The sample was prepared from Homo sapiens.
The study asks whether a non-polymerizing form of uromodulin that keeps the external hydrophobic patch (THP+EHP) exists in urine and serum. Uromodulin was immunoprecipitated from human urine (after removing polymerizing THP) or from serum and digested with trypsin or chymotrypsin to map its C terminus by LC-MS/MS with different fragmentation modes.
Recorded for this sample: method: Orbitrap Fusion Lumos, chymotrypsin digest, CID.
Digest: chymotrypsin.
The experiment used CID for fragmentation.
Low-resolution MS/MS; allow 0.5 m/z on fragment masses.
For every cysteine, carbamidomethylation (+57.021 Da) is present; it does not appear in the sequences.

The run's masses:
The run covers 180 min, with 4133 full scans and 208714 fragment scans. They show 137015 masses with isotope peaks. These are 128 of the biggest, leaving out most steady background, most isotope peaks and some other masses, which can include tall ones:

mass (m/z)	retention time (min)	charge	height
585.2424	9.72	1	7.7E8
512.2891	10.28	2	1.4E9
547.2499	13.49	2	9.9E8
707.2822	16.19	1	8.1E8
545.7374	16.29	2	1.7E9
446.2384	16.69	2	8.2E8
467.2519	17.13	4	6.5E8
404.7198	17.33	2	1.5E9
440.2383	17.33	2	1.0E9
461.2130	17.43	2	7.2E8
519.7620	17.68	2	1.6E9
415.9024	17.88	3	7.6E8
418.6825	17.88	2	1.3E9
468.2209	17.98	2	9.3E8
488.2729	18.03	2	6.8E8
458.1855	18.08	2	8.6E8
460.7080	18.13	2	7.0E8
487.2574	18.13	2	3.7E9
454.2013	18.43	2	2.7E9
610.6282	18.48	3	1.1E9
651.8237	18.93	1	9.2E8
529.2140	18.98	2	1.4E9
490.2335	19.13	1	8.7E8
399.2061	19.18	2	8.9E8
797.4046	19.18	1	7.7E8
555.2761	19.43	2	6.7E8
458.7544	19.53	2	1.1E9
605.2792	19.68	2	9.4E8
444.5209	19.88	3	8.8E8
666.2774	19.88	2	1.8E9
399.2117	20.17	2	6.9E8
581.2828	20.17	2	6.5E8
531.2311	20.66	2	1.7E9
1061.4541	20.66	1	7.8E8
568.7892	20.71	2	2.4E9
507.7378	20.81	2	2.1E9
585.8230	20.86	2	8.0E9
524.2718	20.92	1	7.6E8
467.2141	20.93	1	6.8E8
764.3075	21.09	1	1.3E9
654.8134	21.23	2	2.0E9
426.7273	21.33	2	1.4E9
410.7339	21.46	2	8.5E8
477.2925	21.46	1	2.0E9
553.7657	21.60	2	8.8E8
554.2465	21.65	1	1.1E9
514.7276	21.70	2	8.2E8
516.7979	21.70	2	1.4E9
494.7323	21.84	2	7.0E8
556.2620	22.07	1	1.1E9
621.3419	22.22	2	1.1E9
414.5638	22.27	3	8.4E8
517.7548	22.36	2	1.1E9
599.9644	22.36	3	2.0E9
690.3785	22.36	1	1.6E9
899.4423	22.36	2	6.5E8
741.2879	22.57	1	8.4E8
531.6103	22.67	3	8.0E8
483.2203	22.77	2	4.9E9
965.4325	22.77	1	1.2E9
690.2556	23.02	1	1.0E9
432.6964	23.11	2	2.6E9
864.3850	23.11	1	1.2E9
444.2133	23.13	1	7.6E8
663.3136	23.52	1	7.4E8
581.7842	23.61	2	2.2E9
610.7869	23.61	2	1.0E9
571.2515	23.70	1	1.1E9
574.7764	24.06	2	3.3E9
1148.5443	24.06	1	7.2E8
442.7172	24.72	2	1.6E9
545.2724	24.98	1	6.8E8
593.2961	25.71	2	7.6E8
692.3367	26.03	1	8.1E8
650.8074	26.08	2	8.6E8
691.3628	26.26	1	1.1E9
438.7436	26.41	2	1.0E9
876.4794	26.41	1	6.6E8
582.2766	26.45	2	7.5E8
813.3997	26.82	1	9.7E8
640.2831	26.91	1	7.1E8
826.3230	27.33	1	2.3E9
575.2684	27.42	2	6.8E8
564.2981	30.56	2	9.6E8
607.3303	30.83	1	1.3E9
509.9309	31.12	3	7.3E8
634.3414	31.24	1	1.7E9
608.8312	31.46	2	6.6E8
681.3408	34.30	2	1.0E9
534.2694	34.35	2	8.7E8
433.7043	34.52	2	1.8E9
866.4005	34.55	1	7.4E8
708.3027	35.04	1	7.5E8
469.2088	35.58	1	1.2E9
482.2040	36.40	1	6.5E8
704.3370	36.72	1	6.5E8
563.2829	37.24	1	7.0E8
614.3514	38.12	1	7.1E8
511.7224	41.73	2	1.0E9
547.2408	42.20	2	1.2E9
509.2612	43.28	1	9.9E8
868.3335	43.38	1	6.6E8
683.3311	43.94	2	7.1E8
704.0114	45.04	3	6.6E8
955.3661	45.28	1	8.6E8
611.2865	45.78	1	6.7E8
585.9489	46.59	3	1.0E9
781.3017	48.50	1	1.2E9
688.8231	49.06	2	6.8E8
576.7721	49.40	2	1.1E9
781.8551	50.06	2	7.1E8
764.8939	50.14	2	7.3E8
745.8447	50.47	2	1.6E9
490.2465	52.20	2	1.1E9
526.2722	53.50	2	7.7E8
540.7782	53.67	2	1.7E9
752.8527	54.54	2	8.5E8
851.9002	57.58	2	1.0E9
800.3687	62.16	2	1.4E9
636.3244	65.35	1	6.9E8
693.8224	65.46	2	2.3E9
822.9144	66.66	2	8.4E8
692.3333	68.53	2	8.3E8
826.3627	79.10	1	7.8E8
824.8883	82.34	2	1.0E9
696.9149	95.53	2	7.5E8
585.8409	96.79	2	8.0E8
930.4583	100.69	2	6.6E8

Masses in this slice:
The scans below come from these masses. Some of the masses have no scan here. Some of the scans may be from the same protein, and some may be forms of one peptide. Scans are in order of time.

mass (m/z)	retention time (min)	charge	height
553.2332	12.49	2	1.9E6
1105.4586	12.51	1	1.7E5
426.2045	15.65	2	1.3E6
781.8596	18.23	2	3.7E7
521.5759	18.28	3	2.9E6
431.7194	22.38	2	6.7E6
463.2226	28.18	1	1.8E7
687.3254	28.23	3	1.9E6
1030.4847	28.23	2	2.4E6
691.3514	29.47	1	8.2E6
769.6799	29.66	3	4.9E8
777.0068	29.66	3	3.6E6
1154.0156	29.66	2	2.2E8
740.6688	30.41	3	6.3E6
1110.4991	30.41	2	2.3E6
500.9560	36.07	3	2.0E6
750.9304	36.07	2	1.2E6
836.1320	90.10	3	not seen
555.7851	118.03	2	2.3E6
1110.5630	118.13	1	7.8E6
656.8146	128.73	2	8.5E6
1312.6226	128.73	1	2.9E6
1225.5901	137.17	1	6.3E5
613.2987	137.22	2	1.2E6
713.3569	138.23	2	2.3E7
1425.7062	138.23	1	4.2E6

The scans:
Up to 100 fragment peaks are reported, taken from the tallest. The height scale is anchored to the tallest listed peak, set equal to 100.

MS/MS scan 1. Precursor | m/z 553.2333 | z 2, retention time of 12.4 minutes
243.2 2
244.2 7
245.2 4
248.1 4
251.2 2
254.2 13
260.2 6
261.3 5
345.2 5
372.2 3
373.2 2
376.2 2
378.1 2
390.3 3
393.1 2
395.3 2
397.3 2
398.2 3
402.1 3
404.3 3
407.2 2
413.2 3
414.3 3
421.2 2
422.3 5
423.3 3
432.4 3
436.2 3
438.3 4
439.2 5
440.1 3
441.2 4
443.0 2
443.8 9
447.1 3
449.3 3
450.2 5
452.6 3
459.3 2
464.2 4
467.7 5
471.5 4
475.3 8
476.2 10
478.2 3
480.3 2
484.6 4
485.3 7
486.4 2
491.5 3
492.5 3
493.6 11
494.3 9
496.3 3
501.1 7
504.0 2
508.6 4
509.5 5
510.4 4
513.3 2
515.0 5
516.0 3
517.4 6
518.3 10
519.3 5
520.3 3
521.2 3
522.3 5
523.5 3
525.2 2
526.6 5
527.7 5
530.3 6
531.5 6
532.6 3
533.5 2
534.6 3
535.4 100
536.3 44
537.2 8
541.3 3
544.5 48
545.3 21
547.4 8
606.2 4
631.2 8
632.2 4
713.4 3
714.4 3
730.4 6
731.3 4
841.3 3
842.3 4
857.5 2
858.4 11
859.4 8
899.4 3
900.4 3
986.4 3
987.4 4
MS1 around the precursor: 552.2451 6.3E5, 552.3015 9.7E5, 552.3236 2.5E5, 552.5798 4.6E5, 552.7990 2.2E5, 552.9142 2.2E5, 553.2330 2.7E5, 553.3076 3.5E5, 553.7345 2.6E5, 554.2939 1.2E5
What each peak is:
- 248.1: b2
- 376.2: b3
- 393.1: y4
- 475.3: b4
- 493.6: b9(2+)
- 530.3: y5
- 544.5: p-H2O(2+)
- 631.2: y6
- 632.2: y6 M+1
- 713.4: b6
- 730.4: y7
- 731.3: y7 M+1
- 842.3: b7
- 858.4: y8
- 859.4: y8 M+1
- 899.4: b8
- 986.4: b9
Top hit: SCQVTHEGST
Estimated probability: 0.99

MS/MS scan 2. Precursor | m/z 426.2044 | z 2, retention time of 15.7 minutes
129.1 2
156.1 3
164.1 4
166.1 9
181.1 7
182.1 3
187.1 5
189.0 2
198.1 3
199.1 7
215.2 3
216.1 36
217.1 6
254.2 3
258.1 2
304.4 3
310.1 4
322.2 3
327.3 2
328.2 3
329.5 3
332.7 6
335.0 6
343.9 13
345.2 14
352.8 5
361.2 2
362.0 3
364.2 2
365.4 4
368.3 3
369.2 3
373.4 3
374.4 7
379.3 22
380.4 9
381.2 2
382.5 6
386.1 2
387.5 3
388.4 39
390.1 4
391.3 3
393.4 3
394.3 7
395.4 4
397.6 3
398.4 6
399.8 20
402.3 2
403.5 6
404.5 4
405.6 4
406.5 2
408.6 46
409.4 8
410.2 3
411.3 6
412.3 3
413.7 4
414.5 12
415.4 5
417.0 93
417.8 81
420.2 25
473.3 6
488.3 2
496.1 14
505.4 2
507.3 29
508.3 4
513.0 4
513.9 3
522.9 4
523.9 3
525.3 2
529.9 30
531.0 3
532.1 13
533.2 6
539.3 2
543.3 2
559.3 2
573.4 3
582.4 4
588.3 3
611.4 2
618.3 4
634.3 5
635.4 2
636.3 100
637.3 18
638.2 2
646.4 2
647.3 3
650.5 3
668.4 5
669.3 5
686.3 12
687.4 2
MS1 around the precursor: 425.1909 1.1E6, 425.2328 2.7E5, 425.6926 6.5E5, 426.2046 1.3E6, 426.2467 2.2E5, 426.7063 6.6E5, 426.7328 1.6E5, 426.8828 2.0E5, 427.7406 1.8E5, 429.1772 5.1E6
What each peak is:
- 166.1: y1
- 198.1: b2-H2O
- 199.1: b2-NH3
- 216.1: b2
- 322.2: y2
- 328.2: b3-NH3
- 343.9: b6(2+)
- 345.2: b3
- 379.3: y3
- 417.0: p-H2O(2+)
- 473.3: b4
- 507.3: y4
- 508.3: y4 M+1
- 636.3: y5
- 637.3: y5 M+1
- 668.4: b6-H2O
- 686.3: b6
- 687.4: b6 M+1
Top hit: SQEQGRF
Estimated probability: 0.99

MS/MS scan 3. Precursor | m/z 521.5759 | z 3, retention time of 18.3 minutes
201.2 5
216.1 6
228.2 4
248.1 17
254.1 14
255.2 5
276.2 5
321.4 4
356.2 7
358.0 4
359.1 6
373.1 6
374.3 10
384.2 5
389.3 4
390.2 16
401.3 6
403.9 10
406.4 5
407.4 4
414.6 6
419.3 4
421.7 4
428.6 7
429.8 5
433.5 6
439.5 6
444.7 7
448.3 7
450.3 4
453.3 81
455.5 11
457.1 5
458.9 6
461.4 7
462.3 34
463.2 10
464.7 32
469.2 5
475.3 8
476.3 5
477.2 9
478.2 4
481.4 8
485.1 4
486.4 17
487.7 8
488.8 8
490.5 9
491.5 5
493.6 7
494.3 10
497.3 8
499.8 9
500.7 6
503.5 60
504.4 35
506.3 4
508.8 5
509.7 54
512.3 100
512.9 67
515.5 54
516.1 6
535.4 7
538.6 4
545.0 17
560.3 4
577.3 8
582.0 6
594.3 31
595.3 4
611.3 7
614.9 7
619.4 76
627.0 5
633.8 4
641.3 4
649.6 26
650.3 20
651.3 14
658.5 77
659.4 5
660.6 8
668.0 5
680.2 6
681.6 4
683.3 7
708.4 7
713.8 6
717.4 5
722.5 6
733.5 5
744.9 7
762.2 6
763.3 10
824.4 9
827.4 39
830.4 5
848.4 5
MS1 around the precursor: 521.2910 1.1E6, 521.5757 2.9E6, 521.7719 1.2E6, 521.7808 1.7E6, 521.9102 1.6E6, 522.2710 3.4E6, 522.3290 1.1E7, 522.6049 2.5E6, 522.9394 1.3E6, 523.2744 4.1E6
What each peak is:
- 248.1: y2 or b2
- 475.3: b4
- 515.5: p-H2O(3+)
- 545.0: y10(2+)
- 577.3: y5
- 658.5: y12(2+) or b12(2+)
- 824.4: b7-H2O
Top hit: SCQVTHEGSTVEKT
Estimated probability: 0.99

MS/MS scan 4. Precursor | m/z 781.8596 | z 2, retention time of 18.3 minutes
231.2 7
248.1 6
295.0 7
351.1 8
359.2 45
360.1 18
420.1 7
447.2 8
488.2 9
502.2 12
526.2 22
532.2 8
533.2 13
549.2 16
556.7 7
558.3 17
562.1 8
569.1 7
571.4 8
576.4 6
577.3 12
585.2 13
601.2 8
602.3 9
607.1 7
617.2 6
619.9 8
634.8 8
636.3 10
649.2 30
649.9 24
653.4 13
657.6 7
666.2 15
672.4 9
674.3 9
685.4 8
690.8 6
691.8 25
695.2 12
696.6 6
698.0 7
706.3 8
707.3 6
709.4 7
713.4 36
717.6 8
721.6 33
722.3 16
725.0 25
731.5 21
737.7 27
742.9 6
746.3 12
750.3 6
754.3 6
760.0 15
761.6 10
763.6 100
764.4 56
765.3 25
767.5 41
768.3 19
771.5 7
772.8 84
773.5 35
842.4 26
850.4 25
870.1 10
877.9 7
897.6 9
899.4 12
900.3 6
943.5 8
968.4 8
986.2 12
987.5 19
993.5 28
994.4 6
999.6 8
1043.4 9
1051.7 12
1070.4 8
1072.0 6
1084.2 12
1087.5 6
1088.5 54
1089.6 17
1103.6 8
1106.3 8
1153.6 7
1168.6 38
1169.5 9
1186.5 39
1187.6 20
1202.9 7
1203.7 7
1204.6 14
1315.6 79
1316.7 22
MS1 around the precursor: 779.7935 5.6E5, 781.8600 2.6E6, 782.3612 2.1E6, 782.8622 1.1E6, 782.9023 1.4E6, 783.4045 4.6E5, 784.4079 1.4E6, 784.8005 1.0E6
Against scan 1, this peptide measures about 457.25 Da heavier. Shared peaks include that scan's b6, b7 and b8. Shifted by that mass: that scan's y4 to 850.4 (y8 here), y5 to 987.5 (y9 here), y6 to 1088.5 (y10 here).
What each peak is:
- 231.2: y2-NH3
- 359.2: b3-NH3 or y3-H2O
- 447.2: a4
- 558.3: b5-H2O
- 576.4: b5
- 577.3: y5
- 685.4: a6
- 695.2: b6-H2O
- 713.4: b6
- 721.6: y7
- 772.8: p-H2O(2+)
- 842.4: b7
- 850.4: y8
- 899.4: b8
- 900.3: b8 M+1
- 968.4: b9-H2O
- 987.5: y9
- 1087.5: b10
- 1088.5: y10
- 1089.6: y10 M+1
- 1168.6: b11-H2O
- 1186.5: b11
- 1315.6: y12 or b12
Top hit: SCQVTHEGSTVEKT
Estimated probability: 0.98

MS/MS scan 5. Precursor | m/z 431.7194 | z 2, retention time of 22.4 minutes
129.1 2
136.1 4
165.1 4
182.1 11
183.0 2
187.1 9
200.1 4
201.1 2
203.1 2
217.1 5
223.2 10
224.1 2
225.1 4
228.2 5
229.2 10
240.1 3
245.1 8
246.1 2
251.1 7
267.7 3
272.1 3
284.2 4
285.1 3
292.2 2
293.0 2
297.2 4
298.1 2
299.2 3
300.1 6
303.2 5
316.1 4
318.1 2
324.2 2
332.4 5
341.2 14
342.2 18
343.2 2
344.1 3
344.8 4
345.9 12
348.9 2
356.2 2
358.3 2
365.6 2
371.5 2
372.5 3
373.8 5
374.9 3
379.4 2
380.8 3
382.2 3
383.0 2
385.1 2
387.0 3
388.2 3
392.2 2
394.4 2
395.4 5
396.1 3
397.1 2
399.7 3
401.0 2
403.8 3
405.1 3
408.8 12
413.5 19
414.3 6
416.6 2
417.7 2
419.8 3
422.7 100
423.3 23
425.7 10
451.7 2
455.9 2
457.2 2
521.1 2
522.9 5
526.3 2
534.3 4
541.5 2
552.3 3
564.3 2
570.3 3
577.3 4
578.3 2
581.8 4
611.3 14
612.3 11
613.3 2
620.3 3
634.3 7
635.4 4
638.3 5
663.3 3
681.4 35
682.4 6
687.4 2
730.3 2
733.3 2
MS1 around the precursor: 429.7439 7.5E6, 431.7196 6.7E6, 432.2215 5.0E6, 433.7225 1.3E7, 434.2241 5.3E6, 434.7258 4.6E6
What each peak is: none
Top hit: no peptide assigned

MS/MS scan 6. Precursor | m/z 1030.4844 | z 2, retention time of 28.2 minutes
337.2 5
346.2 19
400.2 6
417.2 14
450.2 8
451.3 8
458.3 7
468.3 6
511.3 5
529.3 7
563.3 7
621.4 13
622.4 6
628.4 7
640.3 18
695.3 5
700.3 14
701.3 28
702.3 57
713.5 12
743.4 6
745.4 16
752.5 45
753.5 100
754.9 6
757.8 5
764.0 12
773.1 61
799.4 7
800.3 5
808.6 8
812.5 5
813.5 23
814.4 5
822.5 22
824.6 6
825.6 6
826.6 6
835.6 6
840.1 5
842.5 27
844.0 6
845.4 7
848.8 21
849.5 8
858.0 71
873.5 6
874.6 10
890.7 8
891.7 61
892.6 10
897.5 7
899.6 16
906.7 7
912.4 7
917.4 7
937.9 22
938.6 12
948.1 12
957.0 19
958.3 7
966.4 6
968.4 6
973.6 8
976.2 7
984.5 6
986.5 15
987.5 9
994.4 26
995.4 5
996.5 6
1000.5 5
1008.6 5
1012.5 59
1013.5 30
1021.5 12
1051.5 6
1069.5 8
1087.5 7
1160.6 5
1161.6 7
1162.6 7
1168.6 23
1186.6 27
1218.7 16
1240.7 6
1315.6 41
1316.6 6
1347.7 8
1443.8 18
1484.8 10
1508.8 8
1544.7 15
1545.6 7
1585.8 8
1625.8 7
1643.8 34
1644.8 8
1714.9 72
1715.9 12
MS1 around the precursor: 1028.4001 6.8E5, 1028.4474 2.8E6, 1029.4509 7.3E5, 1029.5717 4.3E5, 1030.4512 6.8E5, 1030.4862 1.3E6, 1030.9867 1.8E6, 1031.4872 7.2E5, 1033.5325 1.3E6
Against scan 4, the neutral mass is about 497.25 Da heavier. Recurring here: that scan's b6, b7, b8, b10 and b11. Moved by the same mass: scan 4's y7 to 1218.7 (y12 here), y8 to 1347.7 (y13 here), y9 to 1484.8 (y14 here), y10 to 1585.8 (y15 here).
What each peak is:
- 346.2: y3
- 400.2: y4-NH3
- 417.2: y4
- 458.3: b4-NH3
- 695.3: b6-H2O
- 713.5: b6
- 745.4: y7
- 773.1: b14(2+)
- 822.5: b15(2+)
- 842.5: b7
- 858.0: b16(2+)
- 874.6: y8
- 899.6: b8
- 957.0: b18(2+)
- 968.4: b9-H2O
- 973.6: y9
- 986.5: b9
- 987.5: b9 M+1
- 1021.5: p-H2O(2+)
- 1069.5: b10-H2O
- 1087.5: b10
- 1161.6: y11
- 1168.6: b11-H2O
- 1186.6: b11
- 1218.7: y12
- 1315.6: b12
- 1316.6: b12 M+1
- 1347.7: y13
- 1443.8: b13
- 1484.8: y14
- 1544.7: b14
- 1545.6: b14 M+1
- 1585.8: y15
- 1625.8: b15-H2O
- 1643.8: b15
- 1644.8: b15 M+1
- 1714.9: b16
- 1715.9: b16 M+1
Top hit: SCQVTHEGSTVEKTVAPTE
Estimated probability: 0.99

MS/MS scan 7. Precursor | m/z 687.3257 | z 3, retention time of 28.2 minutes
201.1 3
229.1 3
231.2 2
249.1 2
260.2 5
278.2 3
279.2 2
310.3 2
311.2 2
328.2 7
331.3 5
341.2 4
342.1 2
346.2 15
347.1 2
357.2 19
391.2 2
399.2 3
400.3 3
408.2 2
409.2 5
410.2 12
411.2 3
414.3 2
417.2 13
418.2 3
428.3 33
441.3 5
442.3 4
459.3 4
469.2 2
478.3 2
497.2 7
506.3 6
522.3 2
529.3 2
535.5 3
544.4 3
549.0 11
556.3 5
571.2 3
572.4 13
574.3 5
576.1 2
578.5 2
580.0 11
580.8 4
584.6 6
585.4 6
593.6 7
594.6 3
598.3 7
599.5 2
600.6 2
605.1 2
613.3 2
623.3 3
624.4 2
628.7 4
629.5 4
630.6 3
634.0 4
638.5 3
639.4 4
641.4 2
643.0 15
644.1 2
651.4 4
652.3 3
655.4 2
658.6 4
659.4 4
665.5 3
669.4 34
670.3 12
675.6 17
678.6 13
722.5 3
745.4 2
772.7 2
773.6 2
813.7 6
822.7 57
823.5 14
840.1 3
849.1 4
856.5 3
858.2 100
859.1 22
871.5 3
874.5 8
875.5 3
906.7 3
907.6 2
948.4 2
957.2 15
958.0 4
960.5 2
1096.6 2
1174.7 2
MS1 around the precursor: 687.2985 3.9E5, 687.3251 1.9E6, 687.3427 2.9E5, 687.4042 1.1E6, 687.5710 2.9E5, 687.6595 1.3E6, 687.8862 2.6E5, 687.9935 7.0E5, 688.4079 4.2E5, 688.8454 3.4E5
Same neutral mass as scan 6, at another charge and at about the same time. Shared peaks include scan 6's b15(2+), b16(2+), b18(2+), y3, y4, y7 and y8.
What each peak is:
- 328.2: y3-H2O
- 346.2: y3
- 357.2: b6(2+)
- 399.2: y4-H2O
- 417.2: y4
- 418.2: y4 M+1
- 549.0: b15(3+)
- 572.4: y11-H2O(2+) or b16(3+)
- 745.4: y7
- 822.7: b15(2+)
- 856.5: y8-H2O
- 858.2: b16(2+)
- 874.5: y8
- 875.5: y8 M+1
- 957.2: b18(2+)
Top hit: SCQVTHEGSTVEKTVAPTE
Estimated probability: 0.99

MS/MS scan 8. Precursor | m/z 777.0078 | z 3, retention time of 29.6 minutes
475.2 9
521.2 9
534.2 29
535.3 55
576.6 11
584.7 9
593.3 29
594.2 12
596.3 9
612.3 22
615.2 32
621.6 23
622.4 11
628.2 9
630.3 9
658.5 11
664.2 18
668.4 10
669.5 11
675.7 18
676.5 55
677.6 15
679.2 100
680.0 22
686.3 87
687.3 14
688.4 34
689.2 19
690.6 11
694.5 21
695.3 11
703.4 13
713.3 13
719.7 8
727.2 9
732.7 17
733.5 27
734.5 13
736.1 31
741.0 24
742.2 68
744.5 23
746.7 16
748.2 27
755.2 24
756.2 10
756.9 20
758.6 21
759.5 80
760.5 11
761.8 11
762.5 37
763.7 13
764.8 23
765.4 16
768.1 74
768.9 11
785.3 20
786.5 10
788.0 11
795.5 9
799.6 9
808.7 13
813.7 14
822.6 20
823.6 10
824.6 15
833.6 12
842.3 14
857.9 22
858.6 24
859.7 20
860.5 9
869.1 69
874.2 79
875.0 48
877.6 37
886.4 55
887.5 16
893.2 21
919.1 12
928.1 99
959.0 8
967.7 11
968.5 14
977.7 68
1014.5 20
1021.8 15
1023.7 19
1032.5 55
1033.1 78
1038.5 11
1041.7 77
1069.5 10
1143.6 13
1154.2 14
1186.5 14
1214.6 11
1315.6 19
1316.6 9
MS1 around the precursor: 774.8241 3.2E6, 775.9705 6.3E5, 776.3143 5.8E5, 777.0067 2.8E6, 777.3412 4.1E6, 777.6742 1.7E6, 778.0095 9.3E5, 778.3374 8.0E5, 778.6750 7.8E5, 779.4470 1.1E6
Against scan 7, this peptide measures about 269.05 Da heavier. The peaks in common include that scan's b15(2+) and b16(2+). Shifted by that mass: that scan's y3 to 615.2 (y5 here), y4 to 686.3 (y6 here), y7 to 1014.5 (y9 here), y8 to 1143.6 (y10 here).
What each peak is:
- 475.2: b4
- 615.2: y5
- 658.5: b12(2+)
- 686.3: y6
- 687.3: y6 M+1
- 713.3: b6
- 744.5: y14(2+)
- 785.3: y7
- 786.5: y7 M+1
- 822.6: b15(2+)
- 842.3: b7
- 857.9: b16(2+)
- 877.6: y16(2+)
- 886.4: y8
- 887.5: y8 M+1
- 928.1: y17(2+)
- 977.7: y18(2+)
- 1014.5: y9
- 1032.5: b19(2+)
- 1041.7: y19(2+)
- 1143.6: y10
- 1186.5: b11
- 1315.6: b12
- 1316.6: b12 M+1
Top hit: SCQVTHEGSTVEKTVAPTECS, carrying a sodium ion in place of a proton (+21.982 Da) at an undetermined site
Estimated probability: 0.90

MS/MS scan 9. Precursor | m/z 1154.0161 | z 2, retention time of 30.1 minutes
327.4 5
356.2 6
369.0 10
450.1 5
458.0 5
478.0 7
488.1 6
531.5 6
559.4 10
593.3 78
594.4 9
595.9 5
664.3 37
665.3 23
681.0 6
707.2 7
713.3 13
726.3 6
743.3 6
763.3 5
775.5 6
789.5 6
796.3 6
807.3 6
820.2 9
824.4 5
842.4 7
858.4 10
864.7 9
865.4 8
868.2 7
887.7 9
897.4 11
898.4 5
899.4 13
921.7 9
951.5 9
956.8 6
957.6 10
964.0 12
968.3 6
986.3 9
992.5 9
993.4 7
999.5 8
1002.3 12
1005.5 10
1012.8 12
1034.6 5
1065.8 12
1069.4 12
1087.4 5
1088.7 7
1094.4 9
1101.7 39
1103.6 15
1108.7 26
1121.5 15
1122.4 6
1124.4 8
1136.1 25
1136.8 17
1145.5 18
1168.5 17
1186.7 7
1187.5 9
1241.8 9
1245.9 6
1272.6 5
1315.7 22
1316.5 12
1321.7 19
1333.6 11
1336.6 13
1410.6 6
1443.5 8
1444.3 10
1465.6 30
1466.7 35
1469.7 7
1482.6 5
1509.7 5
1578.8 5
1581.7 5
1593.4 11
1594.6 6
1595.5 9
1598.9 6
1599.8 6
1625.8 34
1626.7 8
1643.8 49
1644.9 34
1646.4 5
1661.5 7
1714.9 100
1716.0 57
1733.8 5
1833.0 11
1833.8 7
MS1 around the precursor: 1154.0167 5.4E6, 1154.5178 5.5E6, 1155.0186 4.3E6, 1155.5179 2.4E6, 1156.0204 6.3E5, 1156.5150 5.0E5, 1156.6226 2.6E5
Relative to scan 8, this peptide measures about 21.98 Da lighter. The peaks in common include that scan's b6, b7, b11 and b12. Moved by the same mass: that scan's y5 to 593.3, y6 to 664.3, y7 to 763.3, y9 to 992.5, y10 to 1121.5.
What each peak is:
- 593.3: y5
- 594.4: y5 M+1
- 664.3: y6
- 713.3: b6
- 763.3: y7
- 824.4: b7-H2O
- 842.4: b7
- 899.4: b8
- 968.3: b9-H2O
- 986.3: b9
- 992.5: y9
- 993.4: y9 M+1
- 1069.4: b10-H2O
- 1087.4: b10
- 1101.7: b20(2+) or y20-H2O(2+)
- 1103.6: y10-H2O
- 1121.5: y10
- 1122.4: y10 M+1
- 1168.5: b11-H2O
- 1186.7: b11
- 1315.7: b12
- 1316.5: b12 M+1
- 1321.7: y12
- 1465.6: y14
- 1625.8: b15-H2O
- 1643.8: b15
- 1644.9: b15 M+1
- 1714.9: b16
- 1716.0: b16 M+1
- 1833.0: y17
Top hit: SCQVTHEGSTVEKTVAPTECS
Estimated probability: 0.99

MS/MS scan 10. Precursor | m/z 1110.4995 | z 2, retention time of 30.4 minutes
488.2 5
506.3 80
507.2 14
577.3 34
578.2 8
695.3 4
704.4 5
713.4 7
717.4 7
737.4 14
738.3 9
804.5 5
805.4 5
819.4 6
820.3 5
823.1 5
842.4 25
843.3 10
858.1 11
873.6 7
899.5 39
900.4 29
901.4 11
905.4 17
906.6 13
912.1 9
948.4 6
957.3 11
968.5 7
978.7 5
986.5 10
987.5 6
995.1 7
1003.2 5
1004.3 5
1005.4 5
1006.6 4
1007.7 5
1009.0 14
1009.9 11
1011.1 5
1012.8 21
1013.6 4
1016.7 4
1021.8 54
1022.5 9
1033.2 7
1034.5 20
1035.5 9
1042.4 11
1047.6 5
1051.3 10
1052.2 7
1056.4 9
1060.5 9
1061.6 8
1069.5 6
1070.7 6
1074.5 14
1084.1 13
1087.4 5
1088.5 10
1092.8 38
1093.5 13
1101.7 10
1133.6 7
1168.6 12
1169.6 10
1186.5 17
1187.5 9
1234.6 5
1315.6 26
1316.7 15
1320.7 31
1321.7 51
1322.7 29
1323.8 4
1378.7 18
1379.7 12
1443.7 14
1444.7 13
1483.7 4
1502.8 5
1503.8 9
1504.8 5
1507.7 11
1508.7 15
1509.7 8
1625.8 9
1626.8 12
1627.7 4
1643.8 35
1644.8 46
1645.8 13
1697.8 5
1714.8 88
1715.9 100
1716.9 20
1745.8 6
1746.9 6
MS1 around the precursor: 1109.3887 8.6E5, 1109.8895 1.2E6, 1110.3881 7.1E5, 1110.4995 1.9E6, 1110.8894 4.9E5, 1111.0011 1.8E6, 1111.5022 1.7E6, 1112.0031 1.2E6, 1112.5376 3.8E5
Against scan 9, this peptide measures about 87.03 Da lighter. The peaks in common include scan 9's b7, b8, b9, b10, b11, b12, b15 and b16. Moved by the same mass: that scan's y5 to 506.3 (y4 here), y6 to 577.3 (y5 here), y9 to 905.4 (y8 here), y10 to 1034.5 (y9 here), y12 to 1234.6 (y11 here).
What each peak is:
- 488.2: y4-H2O
- 506.3: y4
- 507.2: y4 M+1
- 577.3: y5
- 578.2: y5 M+1
- 695.3: b6-H2O
- 713.4: b6
- 823.1: y15(2+)
- 842.4: b7
- 843.3: b7 M+1
- 858.1: b16(2+)
- 873.6: y16(2+)
- 899.5: b8
- 900.4: b8 M+1
- 905.4: y8
- 906.6: y8 M+1
- 968.5: b9-H2O
- 986.5: b9
- 987.5: b9 M+1
- 1021.8: b19(2+)
- 1034.5: y9
- 1035.5: y9 M+1
- 1069.5: b10-H2O
- 1087.4: b10
- 1101.7: p-H2O(2+)
- 1133.6: y10
- 1168.6: b11-H2O
- 1169.6: b11-H2O M+1
- 1186.5: b11
- 1187.5: b11 M+1
- 1234.6: y11
- 1315.6: b12
- 1316.7: b12 M+1
- 1321.7: y12
- 1322.7: y12 M+1
- 1378.7: y13
- 1379.7: y13 M+1
- 1443.7: b13
- 1444.7: b13 M+1
- 1507.7: y14
- 1625.8: b15-H2O
- 1626.8: b15-NH3 or y15-H2O
- 1643.8: b15
- 1644.8: y15
- 1645.8: y15 M+1
- 1697.8: b16-NH3
- 1714.8: b16
- 1715.9: b16 M+1
- 1745.8: y16
- 1746.9: y16 M+1
Top hit: SCQVTHEGSTVEKTVAPTEC
Estimated probability: 0.99

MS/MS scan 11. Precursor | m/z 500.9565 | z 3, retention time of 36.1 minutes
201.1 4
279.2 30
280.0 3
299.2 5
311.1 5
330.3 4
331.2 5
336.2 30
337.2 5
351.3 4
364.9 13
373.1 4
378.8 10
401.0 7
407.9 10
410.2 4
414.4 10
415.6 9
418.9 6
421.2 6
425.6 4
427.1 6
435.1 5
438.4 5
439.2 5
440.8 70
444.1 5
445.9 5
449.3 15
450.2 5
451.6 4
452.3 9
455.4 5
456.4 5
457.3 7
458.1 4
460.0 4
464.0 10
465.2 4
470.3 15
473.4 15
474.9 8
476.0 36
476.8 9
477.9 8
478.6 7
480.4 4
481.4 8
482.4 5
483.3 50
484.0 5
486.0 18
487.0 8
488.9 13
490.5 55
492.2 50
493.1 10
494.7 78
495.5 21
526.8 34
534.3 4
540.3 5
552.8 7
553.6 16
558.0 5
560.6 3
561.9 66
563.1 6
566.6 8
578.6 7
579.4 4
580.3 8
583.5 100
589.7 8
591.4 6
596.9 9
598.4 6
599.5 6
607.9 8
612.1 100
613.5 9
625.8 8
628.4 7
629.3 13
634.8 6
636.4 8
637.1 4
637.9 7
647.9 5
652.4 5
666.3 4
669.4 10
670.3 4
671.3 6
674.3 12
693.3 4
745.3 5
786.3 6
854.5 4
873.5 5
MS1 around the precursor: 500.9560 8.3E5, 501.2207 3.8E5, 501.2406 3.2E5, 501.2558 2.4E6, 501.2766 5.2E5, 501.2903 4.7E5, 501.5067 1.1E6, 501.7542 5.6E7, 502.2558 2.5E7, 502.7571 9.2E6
What each peak is:
- 279.2: y2
- 336.2: y3
- 378.8: b7(2+)
- 414.4: b8(2+)
- 440.8: b14(3+)
- 449.3: y4
- 450.2: y4 M+1
- 456.4: b4
- 526.8: b11(2+)
- 583.5: b12(2+)
- 612.1: b13(2+)
- 628.4: b6
- 674.3: y7
- 873.5: y9
Top hit: RVISTAKAPGAIGPY
Estimated probability: 0.99

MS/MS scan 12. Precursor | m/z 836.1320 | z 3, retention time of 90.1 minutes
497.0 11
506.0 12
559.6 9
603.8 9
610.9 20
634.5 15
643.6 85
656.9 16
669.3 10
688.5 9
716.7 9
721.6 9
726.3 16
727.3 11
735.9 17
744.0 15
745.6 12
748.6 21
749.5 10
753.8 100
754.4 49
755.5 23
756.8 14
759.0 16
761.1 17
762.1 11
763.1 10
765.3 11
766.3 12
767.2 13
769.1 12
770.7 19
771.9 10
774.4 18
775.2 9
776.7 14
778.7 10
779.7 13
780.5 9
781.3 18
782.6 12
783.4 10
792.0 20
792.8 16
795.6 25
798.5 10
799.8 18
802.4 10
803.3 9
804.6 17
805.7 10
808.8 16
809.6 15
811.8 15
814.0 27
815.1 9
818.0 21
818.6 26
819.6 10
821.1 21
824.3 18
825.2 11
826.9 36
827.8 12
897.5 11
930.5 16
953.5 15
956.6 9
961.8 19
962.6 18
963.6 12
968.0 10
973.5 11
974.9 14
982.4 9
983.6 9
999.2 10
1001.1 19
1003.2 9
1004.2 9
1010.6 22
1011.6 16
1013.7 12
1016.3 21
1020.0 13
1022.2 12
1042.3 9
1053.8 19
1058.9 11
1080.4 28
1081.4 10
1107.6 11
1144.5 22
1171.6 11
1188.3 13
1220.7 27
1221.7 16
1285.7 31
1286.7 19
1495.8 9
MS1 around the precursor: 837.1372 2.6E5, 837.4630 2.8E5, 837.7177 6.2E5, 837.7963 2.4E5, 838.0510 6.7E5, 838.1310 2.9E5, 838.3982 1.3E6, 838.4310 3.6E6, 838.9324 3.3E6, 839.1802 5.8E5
What each peak is:
- 643.6: y11(2+)
- 748.6: y13(2+)
- 781.3: b8-H2O
- 953.5: y8
- 1001.1: b19(2+)
- 1010.6: y9
- 1285.7: y11
- 1286.7: y11 M+1
- 1495.8: y13
Top hit: AKAGEDVQVLIPFKGRPPPTVTW
Estimated probability: 0.65

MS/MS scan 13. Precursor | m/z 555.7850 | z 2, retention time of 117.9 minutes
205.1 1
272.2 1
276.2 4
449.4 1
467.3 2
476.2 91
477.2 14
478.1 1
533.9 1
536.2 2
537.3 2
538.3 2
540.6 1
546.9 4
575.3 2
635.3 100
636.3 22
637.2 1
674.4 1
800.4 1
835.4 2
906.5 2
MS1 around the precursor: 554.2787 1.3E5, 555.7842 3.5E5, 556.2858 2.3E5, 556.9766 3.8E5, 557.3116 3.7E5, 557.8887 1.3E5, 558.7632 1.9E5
What each peak is:
- 205.1: y1
- 276.2: y2
- 476.2: y4
- 477.2: y4 M+1
- 536.2: b5
- 546.9: p-H2O(2+)
- 575.3: y5
- 635.3: b6
- 636.3: b6 M+1
- 835.4: b8
- 906.5: b9
Top hit: FYPGAVTVAW
Estimated probability: 0.99

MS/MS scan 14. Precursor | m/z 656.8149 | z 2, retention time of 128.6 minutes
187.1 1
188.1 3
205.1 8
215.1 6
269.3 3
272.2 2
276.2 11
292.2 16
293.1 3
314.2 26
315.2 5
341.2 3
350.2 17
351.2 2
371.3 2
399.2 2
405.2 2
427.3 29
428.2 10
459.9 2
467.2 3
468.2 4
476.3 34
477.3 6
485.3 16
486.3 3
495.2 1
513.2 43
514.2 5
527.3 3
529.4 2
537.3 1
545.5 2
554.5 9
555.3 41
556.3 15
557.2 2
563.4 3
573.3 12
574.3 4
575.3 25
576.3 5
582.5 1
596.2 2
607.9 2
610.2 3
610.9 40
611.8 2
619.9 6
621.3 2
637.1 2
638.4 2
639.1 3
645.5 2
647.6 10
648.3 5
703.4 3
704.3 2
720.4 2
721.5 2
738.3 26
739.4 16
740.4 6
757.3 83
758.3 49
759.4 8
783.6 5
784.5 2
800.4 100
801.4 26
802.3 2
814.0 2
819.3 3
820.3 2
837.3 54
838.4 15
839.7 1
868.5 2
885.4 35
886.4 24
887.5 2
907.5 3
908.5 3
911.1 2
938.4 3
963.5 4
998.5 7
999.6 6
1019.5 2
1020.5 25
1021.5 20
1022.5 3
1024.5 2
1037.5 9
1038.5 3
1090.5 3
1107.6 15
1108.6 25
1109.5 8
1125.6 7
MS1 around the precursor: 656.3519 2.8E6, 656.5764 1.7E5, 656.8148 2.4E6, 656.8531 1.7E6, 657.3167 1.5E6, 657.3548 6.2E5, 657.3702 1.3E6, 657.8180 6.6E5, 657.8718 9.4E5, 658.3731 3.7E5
Compared with scan 13, this peptide measures about 202.06 Da heavier. The peaks in common include that scan's y1, y2, y4 and y5. Moved by the same mass: scan 13's b5 to 738.3 (b7 here), b6 to 837.3 (b8 here), b8 to 1037.5 (b10 here), b9 to 1108.6 (b11 here).
What each peak is:
- 188.1: y1-NH3
- 205.1: y1
- 276.2: y2
- 350.2: b3
- 351.2: b3 M+1
- 476.3: y4
- 477.3: y4 M+1
- 485.3: a4
- 513.2: b4
- 514.2: b4 M+1
- 575.3: y5
- 576.3: y5 M+1
- 610.2: b5
- 703.4: y7
- 704.3: y7 M+1
- 738.3: b7
- 739.4: b7 M+1
- 800.4: y8
- 801.4: y8 M+1
- 819.3: b8-H2O
- 820.3: b8-H2O M+1
- 837.3: b8
- 838.4: b8 M+1
- 938.4: b9
- 963.5: y9
- 1019.5: b10-H2O
- 1037.5: b10
- 1038.5: b10 M+1
- 1090.5: b11-H2O
- 1108.6: b11
- 1109.5: b11 M+1
Top hit: SDFYPGAVTVAW
Estimated probability: 0.99

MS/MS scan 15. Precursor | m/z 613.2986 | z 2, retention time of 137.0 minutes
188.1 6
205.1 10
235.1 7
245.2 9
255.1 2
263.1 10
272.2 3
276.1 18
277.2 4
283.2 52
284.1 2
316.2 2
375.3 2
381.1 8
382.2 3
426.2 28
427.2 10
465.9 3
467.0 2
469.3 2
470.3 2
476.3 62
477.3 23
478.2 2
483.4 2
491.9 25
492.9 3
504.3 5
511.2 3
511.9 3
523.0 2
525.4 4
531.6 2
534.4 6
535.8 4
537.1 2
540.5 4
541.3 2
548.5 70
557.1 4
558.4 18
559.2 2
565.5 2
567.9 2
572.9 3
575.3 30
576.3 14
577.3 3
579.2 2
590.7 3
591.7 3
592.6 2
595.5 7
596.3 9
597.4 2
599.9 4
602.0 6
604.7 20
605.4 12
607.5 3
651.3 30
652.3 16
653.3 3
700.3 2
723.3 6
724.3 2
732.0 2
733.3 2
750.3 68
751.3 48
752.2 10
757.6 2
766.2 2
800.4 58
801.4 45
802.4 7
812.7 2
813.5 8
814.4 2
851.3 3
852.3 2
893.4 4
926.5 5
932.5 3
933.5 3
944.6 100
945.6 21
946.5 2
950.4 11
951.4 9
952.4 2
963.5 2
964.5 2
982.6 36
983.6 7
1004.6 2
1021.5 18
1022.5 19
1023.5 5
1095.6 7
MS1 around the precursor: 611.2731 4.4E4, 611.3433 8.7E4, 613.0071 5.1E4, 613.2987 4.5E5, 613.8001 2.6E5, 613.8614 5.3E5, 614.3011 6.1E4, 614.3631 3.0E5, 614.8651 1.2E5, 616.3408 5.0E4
Relative to scan 14, the neutral mass is about 87.03 Da lighter. Shared peaks include scan 14's y1, y2, y4, y5, y8 and y9. Shifted by that mass: scan 14's b3 to 263.1 (b2 here), b4 to 426.2 (b3 here), b7 to 651.3 (b6 here), b8 to 750.3 (b7 here), b9 to 851.3 (b8 here).
What each peak is:
- 205.1: y1
- 235.1: a2
- 245.2: b2-H2O
- 263.1: b2
- 276.1: y2
- 375.3: y3
- 426.2: b3
- 427.2: b3 M+1
- 476.3: y4
- 477.3: y4 M+1
- 575.3: y5
- 576.3: y5 M+1
- 651.3: b6
- 652.3: b6 M+1
- 750.3: b7
- 800.4: y8
- 851.3: b8
- 932.5: b9-H2O
- 950.4: b9
- 963.5: y9
- 1021.5: b10
Top hit: DFYPGAVTVAW
Estimated probability: 0.99

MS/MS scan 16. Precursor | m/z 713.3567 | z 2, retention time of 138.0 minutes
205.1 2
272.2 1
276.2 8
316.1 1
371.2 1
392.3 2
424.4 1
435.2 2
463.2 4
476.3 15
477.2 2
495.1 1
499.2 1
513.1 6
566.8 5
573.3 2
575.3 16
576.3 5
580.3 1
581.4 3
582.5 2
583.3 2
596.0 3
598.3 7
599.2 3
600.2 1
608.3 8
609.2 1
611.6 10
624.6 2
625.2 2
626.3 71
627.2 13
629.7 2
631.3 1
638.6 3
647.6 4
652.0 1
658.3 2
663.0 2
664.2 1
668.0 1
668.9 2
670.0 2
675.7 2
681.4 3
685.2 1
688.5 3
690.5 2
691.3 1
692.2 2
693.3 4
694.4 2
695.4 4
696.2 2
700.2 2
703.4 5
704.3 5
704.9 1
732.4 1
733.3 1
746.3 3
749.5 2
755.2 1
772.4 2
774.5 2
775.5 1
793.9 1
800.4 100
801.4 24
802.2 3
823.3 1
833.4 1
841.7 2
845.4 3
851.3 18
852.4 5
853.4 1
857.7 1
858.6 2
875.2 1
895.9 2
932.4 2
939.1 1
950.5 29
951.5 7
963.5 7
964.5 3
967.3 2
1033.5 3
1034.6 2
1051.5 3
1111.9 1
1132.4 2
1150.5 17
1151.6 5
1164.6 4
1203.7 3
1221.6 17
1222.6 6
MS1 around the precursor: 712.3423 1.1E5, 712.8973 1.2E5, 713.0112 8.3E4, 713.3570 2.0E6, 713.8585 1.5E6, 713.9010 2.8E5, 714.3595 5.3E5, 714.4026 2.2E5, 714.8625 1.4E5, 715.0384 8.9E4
Relative to scan 14, the neutral mass is about 113.08 Da heavier. The peaks in common include that scan's y2, y4, y5, y7, y8 and y9. Moved by the same mass: that scan's b3 to 463.2 (b4 here), b4 to 626.3 (b5 here), b7 to 851.3 (b8 here), b8 to 950.5 (b9 here), b9 to 1051.5 (b10 here).
What each peak is:
- 276.2: y2
- 435.2: a4
- 463.2: b4
- 476.3: y4
- 477.2: y4 M+1
- 575.3: y5
- 576.3: y5 M+1
- 598.3: a5
- 608.3: b5-H2O
- 609.2: b5-H2O M+1
- 626.3: b5
- 627.2: b5 M+1
- 703.4: y7
- 800.4: y8
- 801.4: y8 M+1
- 851.3: b8
- 852.4: b8 M+1
- 950.5: b9
- 951.5: b9 M+1
- 963.5: y9
- 964.5: y9 M+1
- 1033.5: b10-H2O
- 1051.5: b10
- 1150.5: b11
- 1151.6: b11 M+1
- 1203.7: b12-H2O
- 1221.6: b12
- 1222.6: b12 M+1
Top hit: ISDFYPGAVTVAW
Estimated probability: 0.99

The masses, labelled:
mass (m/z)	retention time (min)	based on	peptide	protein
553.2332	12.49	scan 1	SCQVTHEGST	Immunoglobulin lambda-1 light chain (P0DOX8) (or a close relative)
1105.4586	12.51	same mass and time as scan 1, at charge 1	SCQVTHEGST	Immunoglobulin lambda-1 light chain (P0DOX8) (or a close relative)
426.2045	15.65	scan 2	SQEQGRF	TTN
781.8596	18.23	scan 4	SCQVTHEGSTVEKT	Immunoglobulin lambda-1 light chain (P0DOX8) (or a close relative)
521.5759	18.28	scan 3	SCQVTHEGSTVEKT	Immunoglobulin lambda-1 light chain (P0DOX8) (or a close relative)
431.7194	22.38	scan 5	not assigned	-
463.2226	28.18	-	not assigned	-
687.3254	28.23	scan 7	SCQVTHEGSTVEKTVAPTE	Immunoglobulin lambda-1 light chain (P0DOX8) (or a close relative)
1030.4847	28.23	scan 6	SCQVTHEGSTVEKTVAPTE	Immunoglobulin lambda-1 light chain (P0DOX8) (or a close relative)
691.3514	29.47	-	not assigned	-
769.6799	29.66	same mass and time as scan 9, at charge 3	SCQVTHEGSTVEKTVAPTECS	Immunoglobulin lambda-1 light chain (P0DOX8) (or a close relative)
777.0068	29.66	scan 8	SCQVTHEGSTVEKTVAPTECS + a sodium ion in place of a proton (+21.982 Da) (site open)	Immunoglobulin lambda-1 light chain (P0DOX8) (or a close relative)
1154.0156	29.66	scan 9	SCQVTHEGSTVEKTVAPTECS	Immunoglobulin lambda-1 light chain (P0DOX8) (or a close relative)
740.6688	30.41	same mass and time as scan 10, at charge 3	SCQVTHEGSTVEKTVAPTEC	Immunoglobulin lambda-1 light chain (P0DOX8) (or a close relative)
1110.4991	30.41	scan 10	SCQVTHEGSTVEKTVAPTEC	Immunoglobulin lambda-1 light chain (P0DOX8) (or a close relative)
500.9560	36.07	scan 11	RVISTAKAPGAIGPY	RIDA
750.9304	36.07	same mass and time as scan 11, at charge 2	RVISTAKAPGAIGPY	RIDA
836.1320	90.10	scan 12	AKAGEDVQVLIPFKGRPPPTVTW (uncertain)	TTN, if the peptide is right
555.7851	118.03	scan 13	FYPGAVTVAW	Immunoglobulin lambda-1 light chain (P0DOX8) (or a close relative)
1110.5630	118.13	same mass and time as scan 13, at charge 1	FYPGAVTVAW	Immunoglobulin lambda-1 light chain (P0DOX8) (or a close relative)
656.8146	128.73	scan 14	SDFYPGAVTVAW	Immunoglobulin lambda-1 light chain (P0DOX8) (or a close relative)
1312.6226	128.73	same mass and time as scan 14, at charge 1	SDFYPGAVTVAW	Immunoglobulin lambda-1 light chain (P0DOX8) (or a close relative)
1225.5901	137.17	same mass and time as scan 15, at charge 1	DFYPGAVTVAW	Immunoglobulin lambda-1 light chain (P0DOX8) (or a close relative)
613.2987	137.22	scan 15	DFYPGAVTVAW	Immunoglobulin lambda-1 light chain (P0DOX8) (or a close relative)
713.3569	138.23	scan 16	ISDFYPGAVTVAW	Immunoglobulin lambda-1 light chain (P0DOX8) (or a close relative)
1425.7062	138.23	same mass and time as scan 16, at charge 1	ISDFYPGAVTVAW	Immunoglobulin lambda-1 light chain (P0DOX8) (or a close relative)

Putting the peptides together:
- Scans 1, 3, 4, 6, 7, 8, 9, 10, 13, 14, 15 and 16: 9 peptides of Immunoglobulin lambda-1 light chain (P0DOX8). These scans cover residues 140-152 and 196-216 of its 216 residues. Each could also come from a close relative.